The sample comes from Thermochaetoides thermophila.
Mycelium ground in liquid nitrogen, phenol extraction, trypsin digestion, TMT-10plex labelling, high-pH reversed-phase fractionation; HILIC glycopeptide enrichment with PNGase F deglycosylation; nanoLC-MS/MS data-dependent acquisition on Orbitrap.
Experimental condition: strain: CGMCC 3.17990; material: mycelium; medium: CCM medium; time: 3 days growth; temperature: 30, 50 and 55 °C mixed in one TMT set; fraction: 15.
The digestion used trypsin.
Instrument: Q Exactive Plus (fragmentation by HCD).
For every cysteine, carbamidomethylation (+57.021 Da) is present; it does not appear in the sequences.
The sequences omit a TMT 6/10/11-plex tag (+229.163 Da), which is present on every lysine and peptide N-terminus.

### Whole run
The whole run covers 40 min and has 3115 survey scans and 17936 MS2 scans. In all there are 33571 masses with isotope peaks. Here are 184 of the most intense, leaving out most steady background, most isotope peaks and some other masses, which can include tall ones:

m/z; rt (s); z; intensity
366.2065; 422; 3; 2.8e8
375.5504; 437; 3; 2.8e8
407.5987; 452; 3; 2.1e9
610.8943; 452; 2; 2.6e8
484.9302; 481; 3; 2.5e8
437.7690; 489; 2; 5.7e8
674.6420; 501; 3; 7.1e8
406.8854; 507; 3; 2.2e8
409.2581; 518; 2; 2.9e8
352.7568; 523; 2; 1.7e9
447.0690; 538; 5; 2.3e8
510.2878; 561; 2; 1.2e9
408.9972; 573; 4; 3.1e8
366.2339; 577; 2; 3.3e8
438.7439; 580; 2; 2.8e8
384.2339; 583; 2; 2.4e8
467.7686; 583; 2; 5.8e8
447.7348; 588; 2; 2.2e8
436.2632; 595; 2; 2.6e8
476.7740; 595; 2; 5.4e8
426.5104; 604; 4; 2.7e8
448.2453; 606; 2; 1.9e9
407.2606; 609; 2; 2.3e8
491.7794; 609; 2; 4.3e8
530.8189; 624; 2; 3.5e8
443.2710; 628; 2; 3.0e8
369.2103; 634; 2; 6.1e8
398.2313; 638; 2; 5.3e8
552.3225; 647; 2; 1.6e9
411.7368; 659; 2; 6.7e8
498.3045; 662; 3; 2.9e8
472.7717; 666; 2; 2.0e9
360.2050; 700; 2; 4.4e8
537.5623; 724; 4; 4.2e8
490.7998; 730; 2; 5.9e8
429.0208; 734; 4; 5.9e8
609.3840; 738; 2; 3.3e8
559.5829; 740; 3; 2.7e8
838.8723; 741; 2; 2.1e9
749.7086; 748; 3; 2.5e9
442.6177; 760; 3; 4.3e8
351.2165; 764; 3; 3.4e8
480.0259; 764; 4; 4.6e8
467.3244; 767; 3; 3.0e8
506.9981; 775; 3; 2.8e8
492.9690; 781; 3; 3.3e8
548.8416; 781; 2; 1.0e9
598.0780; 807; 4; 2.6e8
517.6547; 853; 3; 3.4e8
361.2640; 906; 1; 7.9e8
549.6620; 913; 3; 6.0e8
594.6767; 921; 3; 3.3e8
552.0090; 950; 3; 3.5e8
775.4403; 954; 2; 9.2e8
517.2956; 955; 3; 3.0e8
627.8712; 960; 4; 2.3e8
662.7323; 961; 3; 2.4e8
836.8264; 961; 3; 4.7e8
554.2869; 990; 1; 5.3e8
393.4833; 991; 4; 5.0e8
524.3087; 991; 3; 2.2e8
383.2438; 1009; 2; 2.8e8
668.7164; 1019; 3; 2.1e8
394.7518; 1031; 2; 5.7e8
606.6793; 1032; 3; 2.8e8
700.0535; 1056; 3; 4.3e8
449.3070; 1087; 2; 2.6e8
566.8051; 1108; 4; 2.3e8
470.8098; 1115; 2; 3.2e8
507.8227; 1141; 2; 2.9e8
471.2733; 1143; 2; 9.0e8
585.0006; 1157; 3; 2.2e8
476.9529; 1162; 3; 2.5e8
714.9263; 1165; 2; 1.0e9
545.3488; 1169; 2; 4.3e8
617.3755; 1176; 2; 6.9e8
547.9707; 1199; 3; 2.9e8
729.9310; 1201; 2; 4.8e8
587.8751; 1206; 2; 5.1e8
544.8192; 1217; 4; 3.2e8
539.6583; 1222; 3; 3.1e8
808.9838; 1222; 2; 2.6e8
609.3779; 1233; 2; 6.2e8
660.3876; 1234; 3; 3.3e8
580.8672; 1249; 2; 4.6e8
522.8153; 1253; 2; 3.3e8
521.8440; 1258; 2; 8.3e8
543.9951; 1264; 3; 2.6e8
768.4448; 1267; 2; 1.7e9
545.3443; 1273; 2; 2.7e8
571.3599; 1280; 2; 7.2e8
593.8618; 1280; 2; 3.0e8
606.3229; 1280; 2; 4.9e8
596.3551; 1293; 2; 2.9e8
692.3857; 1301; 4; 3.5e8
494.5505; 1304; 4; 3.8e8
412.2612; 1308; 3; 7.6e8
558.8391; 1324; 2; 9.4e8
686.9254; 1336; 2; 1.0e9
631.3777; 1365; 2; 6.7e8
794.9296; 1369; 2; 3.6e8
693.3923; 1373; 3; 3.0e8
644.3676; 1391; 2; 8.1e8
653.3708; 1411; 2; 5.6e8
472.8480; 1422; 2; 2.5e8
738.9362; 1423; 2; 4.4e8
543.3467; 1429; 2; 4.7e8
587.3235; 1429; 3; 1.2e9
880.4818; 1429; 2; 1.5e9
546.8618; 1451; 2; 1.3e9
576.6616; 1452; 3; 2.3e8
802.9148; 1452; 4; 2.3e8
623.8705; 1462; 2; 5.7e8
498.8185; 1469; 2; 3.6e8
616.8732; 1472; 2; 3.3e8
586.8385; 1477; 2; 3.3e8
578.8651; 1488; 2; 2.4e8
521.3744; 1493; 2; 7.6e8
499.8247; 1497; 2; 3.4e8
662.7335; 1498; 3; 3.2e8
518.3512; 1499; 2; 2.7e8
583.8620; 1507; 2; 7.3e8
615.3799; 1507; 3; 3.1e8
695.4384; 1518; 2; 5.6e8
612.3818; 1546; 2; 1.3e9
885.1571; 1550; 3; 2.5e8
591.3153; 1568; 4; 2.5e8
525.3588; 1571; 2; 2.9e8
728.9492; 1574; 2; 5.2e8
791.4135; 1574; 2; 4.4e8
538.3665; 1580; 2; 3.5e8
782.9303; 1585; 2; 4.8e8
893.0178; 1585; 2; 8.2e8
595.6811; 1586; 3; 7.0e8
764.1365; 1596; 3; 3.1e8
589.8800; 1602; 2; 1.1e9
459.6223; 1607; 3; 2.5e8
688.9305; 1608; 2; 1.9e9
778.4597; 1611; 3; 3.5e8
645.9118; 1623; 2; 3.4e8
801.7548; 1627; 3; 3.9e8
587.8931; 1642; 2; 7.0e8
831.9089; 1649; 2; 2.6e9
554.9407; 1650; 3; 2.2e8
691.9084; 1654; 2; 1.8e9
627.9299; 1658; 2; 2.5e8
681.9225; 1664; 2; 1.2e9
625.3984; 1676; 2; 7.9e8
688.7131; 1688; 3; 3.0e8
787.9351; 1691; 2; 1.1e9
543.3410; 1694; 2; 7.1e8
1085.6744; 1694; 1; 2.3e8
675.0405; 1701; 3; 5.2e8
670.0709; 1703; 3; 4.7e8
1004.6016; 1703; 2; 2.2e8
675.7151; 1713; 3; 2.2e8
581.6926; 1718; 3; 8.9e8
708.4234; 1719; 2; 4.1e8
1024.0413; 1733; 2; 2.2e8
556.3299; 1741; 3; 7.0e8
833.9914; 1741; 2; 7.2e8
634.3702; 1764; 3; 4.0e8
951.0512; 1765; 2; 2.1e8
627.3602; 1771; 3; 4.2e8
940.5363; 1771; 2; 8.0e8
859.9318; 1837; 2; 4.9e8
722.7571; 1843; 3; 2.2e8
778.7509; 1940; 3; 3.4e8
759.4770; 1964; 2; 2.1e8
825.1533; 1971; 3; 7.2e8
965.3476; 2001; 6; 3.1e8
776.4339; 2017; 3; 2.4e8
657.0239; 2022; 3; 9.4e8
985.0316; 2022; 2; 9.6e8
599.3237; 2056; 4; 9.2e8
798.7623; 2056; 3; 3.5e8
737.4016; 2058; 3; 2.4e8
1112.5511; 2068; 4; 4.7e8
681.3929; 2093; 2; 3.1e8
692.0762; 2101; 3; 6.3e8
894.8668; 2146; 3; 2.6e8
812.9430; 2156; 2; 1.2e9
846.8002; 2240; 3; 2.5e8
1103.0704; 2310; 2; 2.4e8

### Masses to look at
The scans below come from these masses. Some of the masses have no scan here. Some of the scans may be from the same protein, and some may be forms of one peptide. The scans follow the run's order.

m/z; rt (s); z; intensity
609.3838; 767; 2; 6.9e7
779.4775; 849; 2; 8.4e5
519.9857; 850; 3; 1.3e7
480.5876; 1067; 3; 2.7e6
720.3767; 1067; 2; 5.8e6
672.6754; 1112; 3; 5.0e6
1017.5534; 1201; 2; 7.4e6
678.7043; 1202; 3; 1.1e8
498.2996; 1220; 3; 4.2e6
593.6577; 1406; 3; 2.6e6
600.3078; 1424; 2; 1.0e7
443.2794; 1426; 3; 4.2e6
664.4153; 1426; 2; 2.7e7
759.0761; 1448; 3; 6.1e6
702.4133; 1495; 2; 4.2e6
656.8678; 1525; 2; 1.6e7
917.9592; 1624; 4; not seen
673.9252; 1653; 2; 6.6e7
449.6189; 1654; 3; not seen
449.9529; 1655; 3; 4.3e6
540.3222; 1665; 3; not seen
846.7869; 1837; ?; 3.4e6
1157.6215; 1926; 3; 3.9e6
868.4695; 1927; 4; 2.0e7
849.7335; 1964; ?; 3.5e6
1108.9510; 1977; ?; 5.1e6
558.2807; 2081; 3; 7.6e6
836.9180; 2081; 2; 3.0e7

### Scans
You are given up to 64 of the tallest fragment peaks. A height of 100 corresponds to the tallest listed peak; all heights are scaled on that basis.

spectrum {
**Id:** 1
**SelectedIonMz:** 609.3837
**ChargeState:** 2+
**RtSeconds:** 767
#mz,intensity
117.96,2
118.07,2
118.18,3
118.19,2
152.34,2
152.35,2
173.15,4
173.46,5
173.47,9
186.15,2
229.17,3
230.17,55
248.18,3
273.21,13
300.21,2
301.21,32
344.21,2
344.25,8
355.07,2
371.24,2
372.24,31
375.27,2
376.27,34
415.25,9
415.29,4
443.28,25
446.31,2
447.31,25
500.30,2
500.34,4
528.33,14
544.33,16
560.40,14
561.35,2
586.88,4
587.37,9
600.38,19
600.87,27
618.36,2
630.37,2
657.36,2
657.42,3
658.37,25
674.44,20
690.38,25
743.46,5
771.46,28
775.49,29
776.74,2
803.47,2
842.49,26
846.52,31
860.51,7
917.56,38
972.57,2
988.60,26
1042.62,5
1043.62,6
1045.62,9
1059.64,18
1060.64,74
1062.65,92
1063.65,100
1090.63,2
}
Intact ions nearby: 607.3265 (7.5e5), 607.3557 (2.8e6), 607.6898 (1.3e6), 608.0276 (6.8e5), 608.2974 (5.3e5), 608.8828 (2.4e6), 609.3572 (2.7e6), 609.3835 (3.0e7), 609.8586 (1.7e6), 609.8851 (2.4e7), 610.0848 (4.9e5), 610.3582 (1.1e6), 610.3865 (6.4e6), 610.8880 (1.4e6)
Peptide candidates:
#1 AAATNLAK (confidence 99%)
Peak labels:
cleaved tag: 230.17
y7: 917.56
y1: 376.27
b1: 301.21
y6: 846.52
b2: 372.24
y5: 775.49
b6: 771.46
precursor-17^2: 600.87
b7: 842.49
b5: 658.37
y2: 447.31
b3: 443.28
y4: 674.44
precursor-18^2: 600.38
b4: 544.33
y3: 560.40
a1: 273.21
y6-17^2: 415.25
a2: 344.25
a6: 743.46
a3: 415.29
y4-17: 657.42
a5: 630.37

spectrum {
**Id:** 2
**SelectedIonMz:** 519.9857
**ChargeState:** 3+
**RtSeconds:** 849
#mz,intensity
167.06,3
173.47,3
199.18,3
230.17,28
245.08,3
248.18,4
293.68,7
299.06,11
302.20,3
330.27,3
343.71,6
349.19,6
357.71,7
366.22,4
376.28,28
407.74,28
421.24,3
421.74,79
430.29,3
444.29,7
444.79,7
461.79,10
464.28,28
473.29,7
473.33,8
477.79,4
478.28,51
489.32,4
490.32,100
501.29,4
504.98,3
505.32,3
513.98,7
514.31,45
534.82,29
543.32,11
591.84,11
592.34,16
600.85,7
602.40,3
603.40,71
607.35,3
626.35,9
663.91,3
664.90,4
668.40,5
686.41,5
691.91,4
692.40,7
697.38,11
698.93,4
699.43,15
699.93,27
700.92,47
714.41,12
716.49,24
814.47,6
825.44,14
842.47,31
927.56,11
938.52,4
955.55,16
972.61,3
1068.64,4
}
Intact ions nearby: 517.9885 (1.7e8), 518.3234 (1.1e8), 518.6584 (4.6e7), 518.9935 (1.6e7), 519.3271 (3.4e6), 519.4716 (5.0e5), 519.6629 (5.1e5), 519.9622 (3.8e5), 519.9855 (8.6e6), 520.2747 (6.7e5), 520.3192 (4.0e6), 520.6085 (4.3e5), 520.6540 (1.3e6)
Peptide candidates:
#1 RAEGAQLLNK (confidence 99%)
Peak labels:
y2: 490.32
b6^2: 421.74
y3: 603.40
b7^2: 478.28
precursor-17^3: 514.31
b6: 842.47
b8^2: 534.82
cleaved tag: 230.17
y1: 376.28
y4: 716.49
b7: 955.55
b6-17: 825.44
b5: 714.41
a7: 927.56
b5-17: 697.38
b9^2: 591.84
b4-17: 626.35
precursor-18^3: 513.98
y2-17: 473.29
b3^2: 293.68
b5^2: 357.71
a6: 814.47
b5-17^2: 349.19
a5: 686.41
b7-17: 938.52
b8: 1068.64
y3^2: 302.20
y7: 972.61

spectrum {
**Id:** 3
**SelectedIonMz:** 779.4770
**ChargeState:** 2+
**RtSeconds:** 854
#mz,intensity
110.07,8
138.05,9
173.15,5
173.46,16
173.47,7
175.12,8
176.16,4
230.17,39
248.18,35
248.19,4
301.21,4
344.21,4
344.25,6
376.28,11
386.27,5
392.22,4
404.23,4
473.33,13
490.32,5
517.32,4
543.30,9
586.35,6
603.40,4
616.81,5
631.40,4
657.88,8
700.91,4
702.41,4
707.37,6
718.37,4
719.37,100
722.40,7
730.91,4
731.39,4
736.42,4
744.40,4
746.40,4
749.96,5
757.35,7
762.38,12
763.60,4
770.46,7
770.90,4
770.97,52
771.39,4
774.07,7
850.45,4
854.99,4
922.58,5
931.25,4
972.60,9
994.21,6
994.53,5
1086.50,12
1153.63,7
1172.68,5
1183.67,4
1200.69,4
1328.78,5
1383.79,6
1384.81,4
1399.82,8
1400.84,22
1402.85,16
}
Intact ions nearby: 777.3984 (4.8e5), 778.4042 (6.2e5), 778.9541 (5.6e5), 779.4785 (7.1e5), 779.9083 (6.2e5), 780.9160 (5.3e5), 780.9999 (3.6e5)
Same neutral mass as scan 2, at another charge and at about the same time. The peaks in common include scan 2's y1, y2, y3 and y7.
Peptide candidates:
#1 RAEGAQLLNK (confidence 95%)
Peak labels:
precursor-17^2: 770.97
cleaved tag: 230.17
y1: 376.28
y7: 972.60
b3: 586.35
b1: 386.27
y2: 490.32
y9: 1172.68
y3: 603.40

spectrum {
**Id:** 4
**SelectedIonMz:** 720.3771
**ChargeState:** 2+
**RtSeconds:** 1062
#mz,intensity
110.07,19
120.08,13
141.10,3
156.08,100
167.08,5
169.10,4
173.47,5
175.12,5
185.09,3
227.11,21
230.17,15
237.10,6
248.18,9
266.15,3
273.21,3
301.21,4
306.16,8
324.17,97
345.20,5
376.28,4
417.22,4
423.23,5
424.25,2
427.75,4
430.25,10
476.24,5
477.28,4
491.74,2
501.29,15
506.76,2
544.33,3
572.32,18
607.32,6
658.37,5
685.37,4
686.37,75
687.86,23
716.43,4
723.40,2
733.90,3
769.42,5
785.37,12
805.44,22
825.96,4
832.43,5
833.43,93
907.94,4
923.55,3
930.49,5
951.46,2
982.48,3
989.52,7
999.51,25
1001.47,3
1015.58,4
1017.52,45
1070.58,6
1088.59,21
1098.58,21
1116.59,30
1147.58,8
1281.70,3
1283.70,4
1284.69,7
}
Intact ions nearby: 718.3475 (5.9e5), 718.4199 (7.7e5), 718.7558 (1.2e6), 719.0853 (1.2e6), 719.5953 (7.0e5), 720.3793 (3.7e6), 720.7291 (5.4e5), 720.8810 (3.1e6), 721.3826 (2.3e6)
Peptide candidates:
#1 AEAANFPSVPAH (confidence 99%)
Peak labels:
y1: 156.08
y3: 324.17
b6: 833.43
b5: 686.37
b8: 1017.52
b9: 1116.59
b8-18: 999.51
a6: 805.44
a9: 1088.59
y2: 227.11
b9-18: 1098.58
imm. H: 110.07
b4: 572.32
b3: 501.29
cleaved tag: 230.17
imm. F: 120.08
b2: 430.25
y3-18: 306.16
a8: 989.52
y6: 607.32
a5: 658.37
y4: 423.23
b7: 930.49
int(PS-18): 167.08
b1: 301.21
int(PA): 169.10
int(PS): 185.09
a1: 273.21
a4: 544.33
int(PA-28): 141.10

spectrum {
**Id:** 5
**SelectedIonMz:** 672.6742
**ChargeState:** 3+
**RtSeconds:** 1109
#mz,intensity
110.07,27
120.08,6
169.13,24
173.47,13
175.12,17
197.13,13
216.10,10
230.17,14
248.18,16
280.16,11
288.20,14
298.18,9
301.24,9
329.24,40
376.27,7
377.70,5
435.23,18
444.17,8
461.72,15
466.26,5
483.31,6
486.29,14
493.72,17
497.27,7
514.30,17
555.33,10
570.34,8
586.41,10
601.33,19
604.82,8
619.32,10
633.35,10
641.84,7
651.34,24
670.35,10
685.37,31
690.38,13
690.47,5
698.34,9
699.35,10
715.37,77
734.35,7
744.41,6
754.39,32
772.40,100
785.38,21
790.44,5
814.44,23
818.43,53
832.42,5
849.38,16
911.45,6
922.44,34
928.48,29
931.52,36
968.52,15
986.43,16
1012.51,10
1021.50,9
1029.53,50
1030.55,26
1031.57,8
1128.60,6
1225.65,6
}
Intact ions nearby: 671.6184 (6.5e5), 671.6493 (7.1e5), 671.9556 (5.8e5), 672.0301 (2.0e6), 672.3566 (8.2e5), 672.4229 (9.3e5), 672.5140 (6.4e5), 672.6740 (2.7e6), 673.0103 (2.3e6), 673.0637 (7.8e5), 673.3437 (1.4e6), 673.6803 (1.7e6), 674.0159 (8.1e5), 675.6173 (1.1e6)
Peptide candidates:
#1 QQFGQLVHDDTPM[Oxidation]VR (confidence 99%)
Peak labels:
b5: 818.43
b6: 931.52
y8-64: 922.44
imm. H: 110.07
precursor-64^3: 651.34
y7-64: 785.38
y8^2: 493.72
y1: 175.12
y7: 849.38
y8: 986.43
y8-64^2: 461.72
b2: 486.29
cleaved tag: 230.17
b4: 690.38
y5-64: 555.33
y6-64: 670.35
b3: 633.35
y5: 619.32
b10^2: 699.35
y9-64: 1021.50
b9^2: 641.84
y6: 734.35
imm. F: 120.08
a5: 790.44

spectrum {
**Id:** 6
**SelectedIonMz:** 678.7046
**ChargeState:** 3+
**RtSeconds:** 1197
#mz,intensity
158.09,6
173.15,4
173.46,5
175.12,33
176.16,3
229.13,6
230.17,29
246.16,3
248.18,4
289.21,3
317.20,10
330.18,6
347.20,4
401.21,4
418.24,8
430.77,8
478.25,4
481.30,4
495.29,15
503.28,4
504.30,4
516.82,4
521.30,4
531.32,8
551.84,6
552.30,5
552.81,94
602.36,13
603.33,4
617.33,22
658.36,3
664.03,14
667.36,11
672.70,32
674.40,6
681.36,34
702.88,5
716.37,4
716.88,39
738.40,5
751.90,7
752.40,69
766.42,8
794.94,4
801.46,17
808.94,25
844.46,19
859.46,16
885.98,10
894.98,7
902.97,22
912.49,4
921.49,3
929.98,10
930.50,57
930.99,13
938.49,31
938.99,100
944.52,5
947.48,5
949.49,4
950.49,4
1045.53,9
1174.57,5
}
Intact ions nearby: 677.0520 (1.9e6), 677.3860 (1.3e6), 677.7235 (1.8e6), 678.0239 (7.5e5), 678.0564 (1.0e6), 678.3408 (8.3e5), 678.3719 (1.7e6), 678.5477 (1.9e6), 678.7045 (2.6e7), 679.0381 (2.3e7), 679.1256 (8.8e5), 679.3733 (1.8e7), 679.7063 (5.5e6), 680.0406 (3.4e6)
Peptide candidates:
#1 SWKEDEQAAIATAR (confidence 99%)
Peak labels:
b5^2: 552.81
b9^2: 752.40
y9: 930.50
b8^2: 716.88
b7^2: 681.36
y1: 175.12
precursor-18^3: 672.70
cleaved tag: 230.17
b10^2: 808.94
b6^2: 617.33
b11^2: 844.46
y8: 801.46
y13^2: 859.46
b4^2: 495.29
y6: 602.36
b1: 317.20
b12-18^2: 885.98
y10: 1045.53
y12^2: 766.42
y4: 418.24
y5: 531.32
b3^2: 430.77
b12^2: 894.98
y3-17: 330.18
y1-17: 158.09
y2-17: 229.13
y11: 1174.57
y9-18: 912.49
b2: 503.28
y4-17: 401.21
y3: 347.20
a1: 289.21
b13-18^2: 921.49
y2: 246.16

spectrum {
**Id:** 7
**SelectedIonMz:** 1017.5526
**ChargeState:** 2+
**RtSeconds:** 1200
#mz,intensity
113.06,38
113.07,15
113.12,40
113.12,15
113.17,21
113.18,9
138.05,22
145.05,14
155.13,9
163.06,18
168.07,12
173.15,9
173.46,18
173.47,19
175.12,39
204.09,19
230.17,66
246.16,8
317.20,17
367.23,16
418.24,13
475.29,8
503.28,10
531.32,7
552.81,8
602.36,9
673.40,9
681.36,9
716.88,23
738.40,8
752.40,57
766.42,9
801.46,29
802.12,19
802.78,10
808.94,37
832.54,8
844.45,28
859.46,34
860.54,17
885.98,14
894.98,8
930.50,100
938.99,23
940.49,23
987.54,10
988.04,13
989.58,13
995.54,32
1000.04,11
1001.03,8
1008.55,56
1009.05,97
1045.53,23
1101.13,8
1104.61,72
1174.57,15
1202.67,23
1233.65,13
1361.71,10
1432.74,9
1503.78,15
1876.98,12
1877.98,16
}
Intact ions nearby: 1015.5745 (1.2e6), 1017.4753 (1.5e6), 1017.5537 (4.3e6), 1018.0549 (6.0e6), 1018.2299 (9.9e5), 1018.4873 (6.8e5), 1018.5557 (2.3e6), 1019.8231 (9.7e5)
Same neutral mass as scan 6, at another charge and at about the same time. The peaks in common include scan 6's y5, y6, y8, y9, y10, y11, y12^2 and y13^2.
Peptide candidates:
#1 SWKEDEQAAIATAR (confidence 99%)
Peak labels:
y9: 930.50
precursor-17^2: 1009.05
b5: 1104.61
cleaved tag: 230.17
b9^2: 752.40
precursor-18^2: 1008.55
y1: 175.12
b10^2: 808.94
y13^2: 859.46
y8: 801.46
b11^2: 844.45
b8^2: 716.88
y10: 1045.53
b1: 317.20
b3: 860.54
y11: 1174.57
b9: 1503.78
b12-18^2: 885.98
b6: 1233.65
y4: 418.24
b4: 989.58
b2: 503.28
b7: 1361.71
y12^2: 766.42
b7^2: 681.36
y7: 673.40
b8: 1432.74
y6: 602.36
a2: 475.29
a3: 832.54
b12^2: 894.98
y2: 246.16
y5: 531.32

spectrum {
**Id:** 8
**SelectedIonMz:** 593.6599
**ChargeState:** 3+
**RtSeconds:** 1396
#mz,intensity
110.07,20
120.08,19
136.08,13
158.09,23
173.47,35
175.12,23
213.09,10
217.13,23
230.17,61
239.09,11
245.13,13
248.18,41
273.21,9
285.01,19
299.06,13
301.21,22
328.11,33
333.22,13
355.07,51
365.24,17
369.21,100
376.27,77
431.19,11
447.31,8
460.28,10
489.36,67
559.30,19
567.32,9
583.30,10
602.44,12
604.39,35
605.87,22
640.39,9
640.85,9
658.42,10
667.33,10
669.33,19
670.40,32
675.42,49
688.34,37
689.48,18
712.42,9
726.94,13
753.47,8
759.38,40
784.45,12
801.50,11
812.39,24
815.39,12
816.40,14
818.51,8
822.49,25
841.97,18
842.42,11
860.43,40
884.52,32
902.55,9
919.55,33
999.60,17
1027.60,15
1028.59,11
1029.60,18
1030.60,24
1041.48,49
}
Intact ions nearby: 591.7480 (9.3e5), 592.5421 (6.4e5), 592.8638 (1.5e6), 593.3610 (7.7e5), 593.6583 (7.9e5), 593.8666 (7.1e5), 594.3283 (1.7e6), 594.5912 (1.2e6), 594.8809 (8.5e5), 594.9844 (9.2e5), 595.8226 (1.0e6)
Peptide candidates:
#1 NSQEATPFADLK (confidence 99%)
Peak labels:
y1: 376.27
y2: 489.36
cleaved tag: 230.17
y4: 675.42
b5: 759.38
b6: 860.43
b4: 688.34
y3: 604.39
y6: 919.55
y5: 822.49
b3: 559.30
imm. F: 120.08
b6-18: 842.42
int(PFAD): 431.19
y6^2: 460.28

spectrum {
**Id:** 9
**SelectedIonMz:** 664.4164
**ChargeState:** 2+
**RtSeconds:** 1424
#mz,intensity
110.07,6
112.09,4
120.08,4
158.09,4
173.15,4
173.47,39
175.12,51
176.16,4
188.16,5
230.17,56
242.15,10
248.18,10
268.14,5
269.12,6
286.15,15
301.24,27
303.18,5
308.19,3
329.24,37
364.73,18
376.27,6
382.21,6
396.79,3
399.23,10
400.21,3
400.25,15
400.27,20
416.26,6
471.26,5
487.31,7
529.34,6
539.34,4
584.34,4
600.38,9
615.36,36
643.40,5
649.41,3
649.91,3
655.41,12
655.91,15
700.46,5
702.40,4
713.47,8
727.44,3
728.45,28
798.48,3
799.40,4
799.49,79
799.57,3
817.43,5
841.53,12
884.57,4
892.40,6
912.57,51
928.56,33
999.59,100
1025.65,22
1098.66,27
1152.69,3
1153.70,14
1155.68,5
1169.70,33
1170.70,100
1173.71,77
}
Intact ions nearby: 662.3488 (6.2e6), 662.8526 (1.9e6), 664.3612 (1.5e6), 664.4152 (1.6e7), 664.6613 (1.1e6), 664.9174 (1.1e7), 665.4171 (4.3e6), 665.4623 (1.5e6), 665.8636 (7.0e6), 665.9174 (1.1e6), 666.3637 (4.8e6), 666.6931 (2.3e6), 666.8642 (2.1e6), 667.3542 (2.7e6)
Peptide candidates:
#1 VASQLAILQR (confidence 99%)
Peak labels:
y9: 999.59
b6: 799.49
cleaved tag: 230.17
b7: 912.57
y1: 175.12
b1: 329.24
b4: 615.36
y8: 928.56
b5: 728.45
a1: 301.24
b8: 1025.65
b2: 400.27
precursor-17^2: 655.91
y2-17: 286.15
b9: 1153.70
y7: 841.53
precursor-18^2: 655.41
y3-17: 399.23
int(QL): 242.15
y5: 600.38
y6: 713.47
b3: 487.31
y3: 416.26
y4: 529.34
y2: 303.18
a5: 700.46
y1-17: 158.09
imm. R-17: 112.09
a7: 884.57

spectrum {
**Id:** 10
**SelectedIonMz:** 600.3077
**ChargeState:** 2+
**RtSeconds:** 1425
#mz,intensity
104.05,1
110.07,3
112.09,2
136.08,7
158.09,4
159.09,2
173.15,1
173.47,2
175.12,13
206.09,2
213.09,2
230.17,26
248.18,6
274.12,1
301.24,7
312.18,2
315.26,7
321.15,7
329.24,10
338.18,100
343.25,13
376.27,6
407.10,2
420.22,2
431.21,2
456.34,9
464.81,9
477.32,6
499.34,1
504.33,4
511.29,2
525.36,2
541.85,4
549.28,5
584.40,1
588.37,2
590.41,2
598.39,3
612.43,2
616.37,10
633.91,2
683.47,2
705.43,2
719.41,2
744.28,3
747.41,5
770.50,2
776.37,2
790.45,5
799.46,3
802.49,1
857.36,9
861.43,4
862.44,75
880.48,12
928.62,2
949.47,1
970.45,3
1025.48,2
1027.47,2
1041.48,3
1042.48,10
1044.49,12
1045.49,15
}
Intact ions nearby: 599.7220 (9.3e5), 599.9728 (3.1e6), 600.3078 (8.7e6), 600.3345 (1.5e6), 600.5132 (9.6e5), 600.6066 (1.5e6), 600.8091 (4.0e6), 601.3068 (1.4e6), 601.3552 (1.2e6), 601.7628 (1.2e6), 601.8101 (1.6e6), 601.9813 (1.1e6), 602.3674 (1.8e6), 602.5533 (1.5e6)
Peptide candidates:
#1 ILCMDYR (confidence 99%)
Peak labels:
y2: 338.18
b5: 862.44
cleaved tag: 230.17
y1: 175.12
b1: 343.25
b3: 616.37
y6: 857.36
b2: 456.34
imm. Y: 136.08
y2-17: 321.15
a1: 315.26
b4: 747.41
y1-17: 158.09
y5: 744.28
a3: 588.37
imm. R-17: 112.09
int(CMD): 407.10
a4: 719.41
int(LC): 274.12
imm. M: 104.05

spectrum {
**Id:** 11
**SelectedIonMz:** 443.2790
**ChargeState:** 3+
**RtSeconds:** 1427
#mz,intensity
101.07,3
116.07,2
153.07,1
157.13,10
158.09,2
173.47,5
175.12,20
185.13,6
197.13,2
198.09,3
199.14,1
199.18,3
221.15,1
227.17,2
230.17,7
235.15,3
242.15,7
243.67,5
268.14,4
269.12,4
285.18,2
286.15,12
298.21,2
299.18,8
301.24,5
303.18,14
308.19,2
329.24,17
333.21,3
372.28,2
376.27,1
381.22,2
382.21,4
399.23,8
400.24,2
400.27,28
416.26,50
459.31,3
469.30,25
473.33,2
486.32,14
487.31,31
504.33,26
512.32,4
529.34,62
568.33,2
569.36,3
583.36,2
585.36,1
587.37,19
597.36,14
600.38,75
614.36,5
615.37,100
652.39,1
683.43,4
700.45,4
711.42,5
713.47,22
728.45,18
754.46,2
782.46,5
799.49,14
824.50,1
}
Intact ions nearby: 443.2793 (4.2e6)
Same neutral mass as scan 9, at another charge and at about the same time. Shared peaks include scan 9's b5, b6, y1, y2, y3, y4, y5 and y6.
Peptide candidates:
#1 VASQLAILQR (confidence 99%)
Peak labels:
b4: 615.37
y5: 600.38
y4: 529.34
y3: 416.26
b3: 487.31
b2: 400.27
b3-18: 469.30
y6: 713.47
y1: 175.12
a4: 587.37
b5: 728.45
b1: 329.24
y2: 303.18
b4-18: 597.36
b6: 799.49
y2-17: 286.15
int(LA-28): 157.13
y3-17: 399.23
cleaved tag: 230.17
int(QL): 242.15
int(LA): 185.13
a1: 301.24
b6-17: 782.46
b5-17: 711.42
a5: 700.45
y4-17: 512.32
a3: 459.31
imm. Q: 101.07
int(IL-28): 199.18
y5-17: 583.36
int(LAI): 298.21
a2: 372.28
int(IL): 227.17
y1-17: 158.09
y7-17: 824.50

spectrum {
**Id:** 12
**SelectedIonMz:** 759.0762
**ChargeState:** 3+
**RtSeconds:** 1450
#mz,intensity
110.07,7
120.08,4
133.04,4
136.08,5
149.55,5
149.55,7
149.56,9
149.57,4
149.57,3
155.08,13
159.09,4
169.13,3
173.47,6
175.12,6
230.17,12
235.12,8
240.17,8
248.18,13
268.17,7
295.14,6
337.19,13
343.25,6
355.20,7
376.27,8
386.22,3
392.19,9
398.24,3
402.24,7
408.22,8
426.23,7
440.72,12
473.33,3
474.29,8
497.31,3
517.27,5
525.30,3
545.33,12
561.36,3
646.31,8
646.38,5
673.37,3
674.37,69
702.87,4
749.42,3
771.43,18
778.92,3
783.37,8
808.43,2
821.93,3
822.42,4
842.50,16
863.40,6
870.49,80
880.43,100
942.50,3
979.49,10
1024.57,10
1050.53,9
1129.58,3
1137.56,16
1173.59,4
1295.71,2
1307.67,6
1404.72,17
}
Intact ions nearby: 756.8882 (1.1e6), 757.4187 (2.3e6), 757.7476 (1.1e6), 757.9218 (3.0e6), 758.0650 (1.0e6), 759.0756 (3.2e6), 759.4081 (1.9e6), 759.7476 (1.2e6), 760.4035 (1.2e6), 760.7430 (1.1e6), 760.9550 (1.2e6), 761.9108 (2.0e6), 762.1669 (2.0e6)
Peptide candidates:
#1 LMAEPVPGISAVPHEDNLR as its M+1 isotope (confidence 99%)
Peak labels:
y7: 880.43
b6: 870.49
b4: 674.37
b5: 771.43
y13: 1404.72
y10: 1137.56
a6: 842.50
int(PG): 155.08
y7^2: 440.72
b3: 545.33
cleaved tag: 230.17
y8: 979.49
b8: 1024.57
y9: 1050.53
y6^2: 392.19
y5: 646.31
y6: 783.37
int(PH): 235.12
b2: 474.29
y3: 402.24
int(PGIS): 355.20
imm. H: 110.07
int(PGISA): 426.23
int(PGI): 268.17
y1: 175.12
b1: 343.25
y7-17: 863.40
y12: 1307.67
a4: 646.38
y4: 517.27
y13^2: 702.87
int(PGISAV): 525.30
b11: 1295.71

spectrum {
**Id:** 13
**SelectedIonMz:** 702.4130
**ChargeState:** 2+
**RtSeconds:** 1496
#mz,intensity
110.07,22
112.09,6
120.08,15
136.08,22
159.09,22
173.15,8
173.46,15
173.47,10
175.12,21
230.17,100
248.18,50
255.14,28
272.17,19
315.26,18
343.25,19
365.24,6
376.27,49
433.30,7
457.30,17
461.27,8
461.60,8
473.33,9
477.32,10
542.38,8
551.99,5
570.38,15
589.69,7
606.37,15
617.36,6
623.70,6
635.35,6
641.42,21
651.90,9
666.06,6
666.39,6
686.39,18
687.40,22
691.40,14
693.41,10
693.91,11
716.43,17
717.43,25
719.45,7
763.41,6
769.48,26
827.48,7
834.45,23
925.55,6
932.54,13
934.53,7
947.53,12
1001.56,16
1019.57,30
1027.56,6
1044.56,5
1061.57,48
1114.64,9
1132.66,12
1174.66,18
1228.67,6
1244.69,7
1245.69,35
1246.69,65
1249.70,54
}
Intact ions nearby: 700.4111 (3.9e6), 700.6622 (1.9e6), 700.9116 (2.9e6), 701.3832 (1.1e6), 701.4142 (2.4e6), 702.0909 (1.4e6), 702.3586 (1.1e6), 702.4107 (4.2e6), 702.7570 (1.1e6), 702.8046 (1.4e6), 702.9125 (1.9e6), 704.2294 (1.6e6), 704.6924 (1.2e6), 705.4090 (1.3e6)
Peptide candidates:
#1 INIAQYSIPR (confidence 99%)
Peak labels:
cleaved tag: 230.17
y9: 1061.57
b7: 1019.57
y2-17: 255.14
b5: 769.48
y7: 834.45
imm. Y: 136.08
y1: 175.12
b4: 641.42
b1: 343.25
y2: 272.17
a1: 315.26
b2: 457.30
b7-18: 1001.56
b3: 570.38
b6: 932.54
b8: 1132.66
y8: 947.53
precursor-18^2 isotope: 693.91
precursor-18^2: 693.41
b8-18: 1114.64
a3: 542.38
y5: 635.35
y6: 763.41
imm. R-17: 112.09

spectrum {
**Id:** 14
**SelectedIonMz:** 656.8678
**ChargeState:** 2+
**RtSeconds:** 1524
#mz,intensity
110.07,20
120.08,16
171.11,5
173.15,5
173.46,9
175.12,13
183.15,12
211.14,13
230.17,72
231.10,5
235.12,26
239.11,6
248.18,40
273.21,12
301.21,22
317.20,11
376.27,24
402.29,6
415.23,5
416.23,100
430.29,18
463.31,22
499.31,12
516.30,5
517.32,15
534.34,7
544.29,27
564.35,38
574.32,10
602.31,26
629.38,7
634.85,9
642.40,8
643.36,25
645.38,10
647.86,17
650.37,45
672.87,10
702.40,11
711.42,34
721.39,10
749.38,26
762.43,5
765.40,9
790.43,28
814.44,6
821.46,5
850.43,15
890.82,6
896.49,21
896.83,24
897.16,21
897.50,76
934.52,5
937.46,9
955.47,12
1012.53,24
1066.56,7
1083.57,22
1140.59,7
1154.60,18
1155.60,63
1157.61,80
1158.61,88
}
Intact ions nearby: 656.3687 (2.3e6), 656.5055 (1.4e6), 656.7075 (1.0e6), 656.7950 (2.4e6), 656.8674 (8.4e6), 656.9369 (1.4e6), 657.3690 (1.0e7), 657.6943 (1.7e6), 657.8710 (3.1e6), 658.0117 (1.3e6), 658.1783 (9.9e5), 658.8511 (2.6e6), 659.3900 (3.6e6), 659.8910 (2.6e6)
Peptide candidates:
#1 ADWFTSK (confidence 99%)
Peak labels:
b2: 416.23
y5: 897.50
cleaved tag: 230.17
y3: 564.35
y4: 711.42
b3: 602.31
b4: 749.38
y1: 376.27
y6: 1012.53
y2: 463.31
b1: 301.21
precursor-18^2: 647.86
imm. F: 120.08
b5: 850.43
a1: 273.21
a4: 721.39
a3: 574.32
b6: 937.46

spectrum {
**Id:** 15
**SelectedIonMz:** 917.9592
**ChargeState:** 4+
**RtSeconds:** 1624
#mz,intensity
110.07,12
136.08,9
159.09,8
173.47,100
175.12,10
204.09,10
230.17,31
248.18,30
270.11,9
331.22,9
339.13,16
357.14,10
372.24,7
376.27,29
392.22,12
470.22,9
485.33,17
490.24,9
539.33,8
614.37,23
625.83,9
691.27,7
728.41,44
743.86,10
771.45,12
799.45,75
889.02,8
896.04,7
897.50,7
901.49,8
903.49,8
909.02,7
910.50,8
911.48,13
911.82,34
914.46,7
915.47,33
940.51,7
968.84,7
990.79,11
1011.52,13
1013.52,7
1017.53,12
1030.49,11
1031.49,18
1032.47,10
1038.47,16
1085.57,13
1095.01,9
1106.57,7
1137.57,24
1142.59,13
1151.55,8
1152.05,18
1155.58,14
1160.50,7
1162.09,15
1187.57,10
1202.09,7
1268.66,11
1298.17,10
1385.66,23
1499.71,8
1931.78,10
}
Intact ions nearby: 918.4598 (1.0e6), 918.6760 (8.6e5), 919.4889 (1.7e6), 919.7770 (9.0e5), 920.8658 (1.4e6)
Peptide candidates:
#1 AALENAPDGSIVLLHACAHNPTGVDPTLDQ[Deamidated]WR (confidence 65%)
#2 none of these (confidence 35%)
Peak labels:
b6: 799.45
b5: 728.41
cleaved tag: 230.17
b10-18: 1137.57
b4: 614.37
y12: 1385.66
y8: 1031.49
y20^2 isotope: 1152.05
b3: 485.33
y18^2: 1038.47
b10: 1155.58
b20^2: 1142.59
b19^2: 1085.57
b8: 1011.52
imm. H: 110.07
a6: 771.45
b11: 1268.66
y1: 175.12
y10: 1187.57
int(PDGS): 357.14
y19^2: 1095.01
int(PDGSI): 470.22
int(PDG): 270.11
y3: 490.24
imm. W: 159.09
y20^2: 1151.55
y13: 1499.71
b16^2: 901.49
b2: 372.24

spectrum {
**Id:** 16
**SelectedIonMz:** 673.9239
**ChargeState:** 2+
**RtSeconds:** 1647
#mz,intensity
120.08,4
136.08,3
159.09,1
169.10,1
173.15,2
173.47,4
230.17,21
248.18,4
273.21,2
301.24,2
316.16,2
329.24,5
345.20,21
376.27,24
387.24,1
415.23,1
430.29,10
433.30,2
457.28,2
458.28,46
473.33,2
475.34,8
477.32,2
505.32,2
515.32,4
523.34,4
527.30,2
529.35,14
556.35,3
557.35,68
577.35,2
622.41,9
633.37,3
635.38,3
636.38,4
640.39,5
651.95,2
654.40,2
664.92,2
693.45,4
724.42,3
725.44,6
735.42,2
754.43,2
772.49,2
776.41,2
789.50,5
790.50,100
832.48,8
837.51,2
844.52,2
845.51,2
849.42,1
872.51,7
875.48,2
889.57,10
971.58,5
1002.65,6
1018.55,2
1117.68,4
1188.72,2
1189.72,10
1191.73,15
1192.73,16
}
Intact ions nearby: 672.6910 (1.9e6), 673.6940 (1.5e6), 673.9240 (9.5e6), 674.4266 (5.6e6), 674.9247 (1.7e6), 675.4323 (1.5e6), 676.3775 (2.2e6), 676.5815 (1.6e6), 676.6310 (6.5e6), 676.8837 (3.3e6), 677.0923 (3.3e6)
Peptide candidates:
#1 DLVPAFVK (confidence 99%)
Peak labels:
y5: 790.50
b3: 557.35
b2: 458.28
y1: 376.27
b1: 345.20
cleaved tag: 230.17
a3: 529.35
y6: 889.57
a2: 430.29
y3: 622.41
y2: 475.34
b6: 872.51
y7: 1002.65
b5: 725.44
b7: 971.58
y4: 693.45
imm. F: 120.08
b4: 654.40
int(PAF): 316.16
precursor-18^2: 664.92
a6: 844.52
y5-17^2: 387.24
int(PA): 169.10
int(VPAF): 415.23

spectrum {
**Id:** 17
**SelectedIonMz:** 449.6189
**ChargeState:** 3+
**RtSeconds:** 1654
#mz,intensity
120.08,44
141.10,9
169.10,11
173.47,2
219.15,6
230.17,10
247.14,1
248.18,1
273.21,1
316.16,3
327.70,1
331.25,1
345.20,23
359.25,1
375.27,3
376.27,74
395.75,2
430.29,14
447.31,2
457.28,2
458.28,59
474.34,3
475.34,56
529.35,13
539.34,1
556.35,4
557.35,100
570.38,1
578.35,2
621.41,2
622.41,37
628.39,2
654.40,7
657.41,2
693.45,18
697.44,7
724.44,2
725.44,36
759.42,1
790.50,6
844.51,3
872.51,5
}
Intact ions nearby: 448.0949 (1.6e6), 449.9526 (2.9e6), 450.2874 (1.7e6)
Same neutral mass as scan 16, at another charge and at about the same time. Recurring here: scan 16's b4, b5, b6, y1, y2, y3, y4 and y5.
Peptide candidates:
#1 DLVPAFVK (confidence 99%)
Peak labels:
b3: 557.35
y1: 376.27
b2: 458.28
y2: 475.34
imm. F: 120.08
y3: 622.41
b5: 725.44
b1: 345.20
y4: 693.45
a2: 430.29
a3: 529.35
int(PA): 169.10
cleaved tag: 230.17
int(PA-28): 141.10
a5: 697.44
b4: 654.40
int(FV-28): 219.15
y5: 790.50
b6: 872.51
int(PAF): 316.16
a6: 844.51
y5^2: 395.75
y1-17: 359.25
b3-18: 539.34
int(FV): 247.14

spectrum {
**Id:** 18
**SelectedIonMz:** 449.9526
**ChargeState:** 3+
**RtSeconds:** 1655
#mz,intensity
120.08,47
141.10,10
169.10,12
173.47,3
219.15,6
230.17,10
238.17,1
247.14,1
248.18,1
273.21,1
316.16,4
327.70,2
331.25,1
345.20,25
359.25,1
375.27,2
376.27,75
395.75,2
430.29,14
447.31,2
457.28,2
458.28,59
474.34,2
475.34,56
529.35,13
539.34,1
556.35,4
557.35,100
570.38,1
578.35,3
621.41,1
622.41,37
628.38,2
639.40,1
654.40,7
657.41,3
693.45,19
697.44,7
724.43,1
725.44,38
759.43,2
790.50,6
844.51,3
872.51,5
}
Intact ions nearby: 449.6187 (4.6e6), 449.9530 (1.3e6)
Peptide candidates:
#1 DLVPAFVK as its M+1 isotope (confidence 99%)
Peak labels:
b3: 557.35
y1: 376.27
b2: 458.28
y2: 475.34
imm. F: 120.08
b5: 725.44
y3: 622.41
b1: 345.20
y4: 693.45
a2: 430.29
a3: 529.35
int(PA): 169.10
cleaved tag: 230.17
int(PA-28): 141.10
b4: 654.40
a5: 697.44
int(FV-28): 219.15
y5: 790.50
b6: 872.51
int(PAF): 316.16
a6: 844.51
y5^2: 395.75
y1-17: 359.25
b3-18: 539.34
int(FV): 247.14
y2^2: 238.17

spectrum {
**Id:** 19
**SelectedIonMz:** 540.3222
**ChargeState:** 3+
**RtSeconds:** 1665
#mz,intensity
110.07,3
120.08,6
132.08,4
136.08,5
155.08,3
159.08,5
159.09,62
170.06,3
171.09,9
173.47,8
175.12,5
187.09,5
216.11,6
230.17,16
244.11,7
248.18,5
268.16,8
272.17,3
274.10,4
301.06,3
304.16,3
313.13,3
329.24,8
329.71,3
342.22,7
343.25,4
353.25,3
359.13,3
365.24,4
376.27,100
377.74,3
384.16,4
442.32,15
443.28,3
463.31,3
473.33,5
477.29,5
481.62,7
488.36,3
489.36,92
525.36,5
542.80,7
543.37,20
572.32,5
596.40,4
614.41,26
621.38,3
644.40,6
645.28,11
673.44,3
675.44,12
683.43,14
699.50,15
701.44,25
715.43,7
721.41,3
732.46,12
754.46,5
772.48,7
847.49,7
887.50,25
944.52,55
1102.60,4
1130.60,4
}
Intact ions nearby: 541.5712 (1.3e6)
Peptide candidates:
#1 VLTASADGWIK (confidence 99%)
Peak labels:
y1: 376.27
y2: 489.36
imm. W: 159.09
b8: 944.52
b4: 614.41
b7: 887.50
b5: 701.44
b3: 543.37
cleaved tag: 230.17
b2: 442.32
b5-18: 683.43
y4: 732.46
y3: 675.44
b1: 329.24
b6: 772.48
y5: 847.49
y4-17: 715.43
int(GW): 244.11
int(GW-28): 216.11
int(AS): 159.08
b3-18: 525.36
b6-18: 754.46
int(SAD): 274.10
a9: 1102.60
b4-18: 596.40
b9: 1130.60
a5: 673.44
y3-17^2: 329.71
int(DGW): 359.13

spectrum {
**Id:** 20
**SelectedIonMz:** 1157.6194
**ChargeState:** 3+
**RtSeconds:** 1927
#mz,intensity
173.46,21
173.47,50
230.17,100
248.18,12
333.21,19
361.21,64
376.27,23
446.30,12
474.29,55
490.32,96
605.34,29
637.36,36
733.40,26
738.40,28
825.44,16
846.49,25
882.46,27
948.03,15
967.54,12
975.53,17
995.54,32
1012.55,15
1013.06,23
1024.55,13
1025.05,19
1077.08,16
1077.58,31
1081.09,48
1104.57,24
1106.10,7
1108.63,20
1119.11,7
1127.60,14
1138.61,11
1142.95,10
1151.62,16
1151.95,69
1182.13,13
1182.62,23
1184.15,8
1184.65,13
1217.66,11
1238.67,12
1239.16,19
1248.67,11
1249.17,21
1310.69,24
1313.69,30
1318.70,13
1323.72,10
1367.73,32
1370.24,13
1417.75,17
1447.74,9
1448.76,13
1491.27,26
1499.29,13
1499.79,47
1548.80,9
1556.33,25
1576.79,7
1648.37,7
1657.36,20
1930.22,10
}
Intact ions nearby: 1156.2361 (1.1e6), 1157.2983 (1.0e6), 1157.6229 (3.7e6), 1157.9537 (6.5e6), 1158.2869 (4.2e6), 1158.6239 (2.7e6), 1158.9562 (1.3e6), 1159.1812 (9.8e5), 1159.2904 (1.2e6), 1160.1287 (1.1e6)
Peptide candidates:
#1 MIYTSGIISDINKEETLEELQDNK (confidence 99%)
Peak labels:
cleaved tag: 230.17
y2: 490.32
precursor-17^3: 1151.95
b1: 361.21
b2: 474.29
y14^2: 1081.09
b3: 637.36
b7: 995.54
b15^2 isotope: 1077.58
y3: 605.34
b4: 738.40
b6: 882.46
b22^2: 1491.27
y4: 733.40
y5: 846.49
b10: 1310.69
y7: 1104.57
y1: 376.27
b18^2 isotope: 1249.17
b8: 1108.63
y13^2 isotope: 1025.05
a1: 333.21
y6: 975.53
y21^2: 1417.75
b5: 825.44
precursor-18^3: 1151.62
b15^2: 1077.08
b13^2: 948.03
b14^2: 1012.55
b16^2: 1127.60
y22^2: 1499.29
y9: 1318.70
b17^2 isotope: 1184.65
y16^2: 1182.13
y13^2: 1024.55
y17^2: 1238.67
y12^2: 967.54
a2: 446.30
b18^2: 1248.67
y15^2: 1138.61
y8: 1217.66
y19^2: 1323.72
y10: 1447.74
b17^2: 1184.15
y11: 1576.79

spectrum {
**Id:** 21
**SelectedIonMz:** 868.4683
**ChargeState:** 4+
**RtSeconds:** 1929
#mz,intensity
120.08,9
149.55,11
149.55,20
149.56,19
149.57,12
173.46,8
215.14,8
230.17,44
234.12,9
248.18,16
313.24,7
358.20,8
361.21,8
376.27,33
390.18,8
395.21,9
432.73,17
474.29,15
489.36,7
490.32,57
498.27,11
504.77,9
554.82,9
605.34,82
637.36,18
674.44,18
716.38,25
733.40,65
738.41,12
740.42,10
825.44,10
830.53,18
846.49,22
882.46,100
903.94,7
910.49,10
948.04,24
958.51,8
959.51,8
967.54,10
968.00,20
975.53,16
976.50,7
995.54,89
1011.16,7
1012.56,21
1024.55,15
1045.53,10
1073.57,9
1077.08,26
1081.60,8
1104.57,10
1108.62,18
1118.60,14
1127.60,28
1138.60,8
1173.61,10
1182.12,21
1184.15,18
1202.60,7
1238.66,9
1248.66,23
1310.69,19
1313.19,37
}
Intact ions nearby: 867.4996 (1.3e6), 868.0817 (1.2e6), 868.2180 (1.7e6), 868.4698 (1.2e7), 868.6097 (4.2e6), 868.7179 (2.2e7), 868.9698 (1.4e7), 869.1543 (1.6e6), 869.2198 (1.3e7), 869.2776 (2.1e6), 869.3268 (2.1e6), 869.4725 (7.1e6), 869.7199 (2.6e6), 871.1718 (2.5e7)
Same neutral mass as scan 20, in a different charge state and at about the same time. Recurring here: that scan's y4, y5, y6, y7, y13^2, y15^2, y16^2 and y17^2.
Peptide candidates:
#1 MIYTSGIISDINKEETLEELQDNK (confidence 99%)
Peak labels:
b6: 882.46
b7: 995.54
y3: 605.34
y4: 733.40
y2: 490.32
cleaved tag: 230.17
b19^2: 1313.19
y1: 376.27
b16^2: 1127.60
b15^2: 1077.08
y4-17: 716.38
b13^2: 948.04
b18^2: 1248.66
y5: 846.49
b14^2: 1012.56
y16^2: 1182.12
b10: 1310.69
b8: 1108.62
b17^2: 1184.15
b3: 637.36
y6: 975.53
b2: 474.29
y13^2: 1024.55
b16-18^2: 1118.60
b4: 738.41
y16-17^2: 1173.61
a7: 967.54
b5: 825.44
y7: 1104.57
y17^2: 1238.66
b1: 361.21
y6-17 isotope: 959.51
y6-17: 958.51
y15^2: 1138.60
int(TL): 215.14
y4-18^2: 358.20

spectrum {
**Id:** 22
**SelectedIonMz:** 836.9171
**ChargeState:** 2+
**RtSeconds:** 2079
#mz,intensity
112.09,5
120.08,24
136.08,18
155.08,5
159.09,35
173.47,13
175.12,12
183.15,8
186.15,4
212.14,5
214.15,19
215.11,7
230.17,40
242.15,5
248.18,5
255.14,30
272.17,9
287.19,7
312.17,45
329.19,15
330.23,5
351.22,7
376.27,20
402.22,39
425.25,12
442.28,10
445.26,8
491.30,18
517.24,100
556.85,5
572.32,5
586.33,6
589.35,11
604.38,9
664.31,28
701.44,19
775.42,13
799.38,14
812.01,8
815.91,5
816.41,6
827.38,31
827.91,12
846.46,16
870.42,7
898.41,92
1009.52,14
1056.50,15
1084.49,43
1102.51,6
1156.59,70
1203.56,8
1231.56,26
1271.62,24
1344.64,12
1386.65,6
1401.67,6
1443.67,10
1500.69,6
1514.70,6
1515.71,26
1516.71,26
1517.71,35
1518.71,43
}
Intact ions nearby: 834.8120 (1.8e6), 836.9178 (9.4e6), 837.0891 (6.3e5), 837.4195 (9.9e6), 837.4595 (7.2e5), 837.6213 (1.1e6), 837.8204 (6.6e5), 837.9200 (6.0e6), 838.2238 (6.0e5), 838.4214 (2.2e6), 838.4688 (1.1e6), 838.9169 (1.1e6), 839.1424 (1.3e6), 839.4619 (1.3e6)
Peptide candidates:
#1 GDDFYAWFLGPR (confidence 99%)
Peak labels:
b3: 517.24
b6: 898.41
y9: 1156.59
y3-17: 312.17
b7: 1084.49
cleaved tag: 230.17
b2: 402.22
imm. W: 159.09
b5: 827.38
y2-17: 255.14
b4: 664.31
b8: 1231.56
y10: 1271.62
imm. F: 120.08
imm. Y: 136.08
y7: 846.46
a7: 1056.50
y3: 329.19
y8: 1009.52
a5: 799.38
y6: 775.42
y1: 175.12
y4-17: 425.25
b9: 1344.64
precursor-18^2: 827.91
y5: 589.35
y4: 442.28
y2: 272.17
a8: 1203.56
b1: 287.19
a6: 870.42
b10: 1401.67
y11: 1386.65
int(GP): 155.08
y5-17: 572.32
imm. R-17: 112.09

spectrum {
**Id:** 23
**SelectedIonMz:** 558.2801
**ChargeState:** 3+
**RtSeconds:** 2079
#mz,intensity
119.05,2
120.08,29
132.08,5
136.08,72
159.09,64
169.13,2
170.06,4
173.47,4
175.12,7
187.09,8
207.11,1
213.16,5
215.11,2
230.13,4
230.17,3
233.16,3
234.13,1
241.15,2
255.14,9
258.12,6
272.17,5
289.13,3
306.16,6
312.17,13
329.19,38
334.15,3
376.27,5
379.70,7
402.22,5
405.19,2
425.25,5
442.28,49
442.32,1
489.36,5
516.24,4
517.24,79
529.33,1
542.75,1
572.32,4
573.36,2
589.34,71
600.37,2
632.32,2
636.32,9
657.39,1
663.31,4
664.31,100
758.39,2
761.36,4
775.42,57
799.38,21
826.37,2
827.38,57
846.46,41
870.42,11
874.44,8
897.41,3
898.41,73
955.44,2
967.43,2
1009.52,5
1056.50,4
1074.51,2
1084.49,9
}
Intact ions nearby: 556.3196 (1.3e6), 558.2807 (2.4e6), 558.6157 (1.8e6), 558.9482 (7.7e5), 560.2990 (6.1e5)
Same neutral mass as scan 22, in a different charge state and at about the same time. Recurring here: scan 22's y1, y2, y3, y4, y5, y6, y7 and y8.
Peptide candidates:
#1 GDDFYAWFLGPR (confidence 99%)
Peak labels:
b4: 664.31
b3: 517.24
b6: 898.41
imm. Y: 136.08
y5: 589.34
imm. W: 159.09
y6: 775.42
b5: 827.38
y4: 442.28
y7: 846.46
y3: 329.19
imm. F: 120.08
a5: 799.38
y3-17: 312.17
a6: 870.42
b7: 1084.49
y10^2: 636.32
y2-17: 255.14
y1: 175.12
y6-17^2: 379.70
int(AW): 258.12
int(WF-28): 306.16
y2: 272.17
b2: 402.22
y4-17: 425.25
y8: 1009.52
a7: 1056.50
y5-17: 572.32
int(AW-28): 230.13
cleaved tag: 230.17
int(WF): 334.15
y6-17: 758.39
int(AWF): 405.19

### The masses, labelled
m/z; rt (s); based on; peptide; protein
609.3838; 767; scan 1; AAATNLAK; Phosphatase PP2A regulatory subunit A/Splicing factor 3B subunit 1-like HEAT repeat domain-containing protein (G0S6I9)
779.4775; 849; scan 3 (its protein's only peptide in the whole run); RAEGAQLLNK; BRO domain-containing protein 1 (G0S639) (rests on one peptide)
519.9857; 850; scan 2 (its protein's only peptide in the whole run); RAEGAQLLNK; BRO domain-containing protein 1 (G0S639) (rests on one peptide)
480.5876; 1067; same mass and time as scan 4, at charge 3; AEAANFPSVPAH; sphingolipid C(9)-methyltransferase (G0SFN1)
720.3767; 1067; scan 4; AEAANFPSVPAH; sphingolipid C(9)-methyltransferase (G0SFN1)
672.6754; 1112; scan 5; QQFGQLVHDDTPM[Oxidation]VR; Phosphatase PP2A regulatory subunit A/Splicing factor 3B subunit 1-like HEAT repeat domain-containing protein (G0S6I9)
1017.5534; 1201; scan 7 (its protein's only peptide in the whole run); SWKEDEQAAIATAR; E2 ubiquitin-conjugating enzyme (G0S1E1) (rests on one peptide)
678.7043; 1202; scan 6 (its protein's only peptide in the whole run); SWKEDEQAAIATAR; E2 ubiquitin-conjugating enzyme (G0S1E1) (rests on one peptide)
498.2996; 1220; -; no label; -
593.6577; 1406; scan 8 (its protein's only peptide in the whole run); NSQEATPFADLK; Putative SAC3 family protein (G0SGL4) (rests on one peptide)
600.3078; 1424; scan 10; ILCMDYR; sphingolipid C(9)-methyltransferase (G0SFN1)
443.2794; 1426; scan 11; VASQLAILQR; Aspartate aminotransferase (G0S4M3)
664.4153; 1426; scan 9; VASQLAILQR; Aspartate aminotransferase (G0S4M3)
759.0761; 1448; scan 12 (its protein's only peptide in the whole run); LMAEPVPGISAVPHEDNLR as its M+1 isotope; E2 ubiquitin-conjugating enzyme (G0S1E1) (rests on one peptide)
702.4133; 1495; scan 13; INIAQYSIPR; Pre-mRNA processing factor 4 (PRP4)-like domain-containing protein (G0SBU2)
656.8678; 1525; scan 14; ADWFTSK; Phosphatase PP2A regulatory subunit A/Splicing factor 3B subunit 1-like HEAT repeat domain-containing protein (G0S6I9)
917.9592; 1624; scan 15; AALENAPDGSIVLLHACAHNPTGVDPTLDQ[Deamidated]WR (uncertain); Aspartate aminotransferase (G0S4M3), if the peptide is right
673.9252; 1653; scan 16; DLVPAFVK; Phosphatase PP2A regulatory subunit A/Splicing factor 3B subunit 1-like HEAT repeat domain-containing protein (G0S6I9)
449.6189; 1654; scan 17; DLVPAFVK; Phosphatase PP2A regulatory subunit A/Splicing factor 3B subunit 1-like HEAT repeat domain-containing protein (G0S6I9)
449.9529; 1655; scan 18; DLVPAFVK as its M+1 isotope; Phosphatase PP2A regulatory subunit A/Splicing factor 3B subunit 1-like HEAT repeat domain-containing protein (G0S6I9)
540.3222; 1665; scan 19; VLTASADGWIK; Pre-mRNA processing factor 4 (PRP4)-like domain-containing protein (G0SBU2)
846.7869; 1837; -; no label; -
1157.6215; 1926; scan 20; MIYTSGIISDINKEETLEELQDNK; sphingolipid C(9)-methyltransferase (G0SFN1)
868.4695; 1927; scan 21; MIYTSGIISDINKEETLEELQDNK; sphingolipid C(9)-methyltransferase (G0SFN1)
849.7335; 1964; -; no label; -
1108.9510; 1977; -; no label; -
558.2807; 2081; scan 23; GDDFYAWFLGPR; sphingolipid C(9)-methyltransferase (G0SFN1)
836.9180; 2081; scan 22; GDDFYAWFLGPR; sphingolipid C(9)-methyltransferase (G0SFN1)

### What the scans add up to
- Scans 1, 5, 14, 16, 17 and 18: 4 peptides of Phosphatase PP2A regulatory subunit A/Splicing factor 3B subunit 1-like HEAT repeat domain-containing protein (CTHT_0026380, G0S6I9, Chaetomium thermophilum). These scans cover residues 138-144, 168-182, 184-191 and 273-280 of its 612 residues.
- Scans 4, 10, 20, 21, 22 and 23: 4 peptides of sphingolipid C(9)-methyltransferase (CTHT_0071450, G0SFN1, Chaetomium thermophilum). These scans cover residues 213-248, 315-321 and 516-527 of its 527 residues.
- Scans 6, 7 and 12: 2 peptides of E2 ubiquitin-conjugating enzyme (CTHT_0013270, G0S1E1, Chaetomium thermophilum). These scans cover residues 16-34 and 129-142 of its 153 residues.
- Scans 13 and 19: 2 peptides of Pre-mRNA processing factor 4 (PRP4)-like domain-containing protein (CTHT_0054790, G0SBU2, Chaetomium thermophilum). These scans cover residues 151-160 and 401-411 of its 531 residues.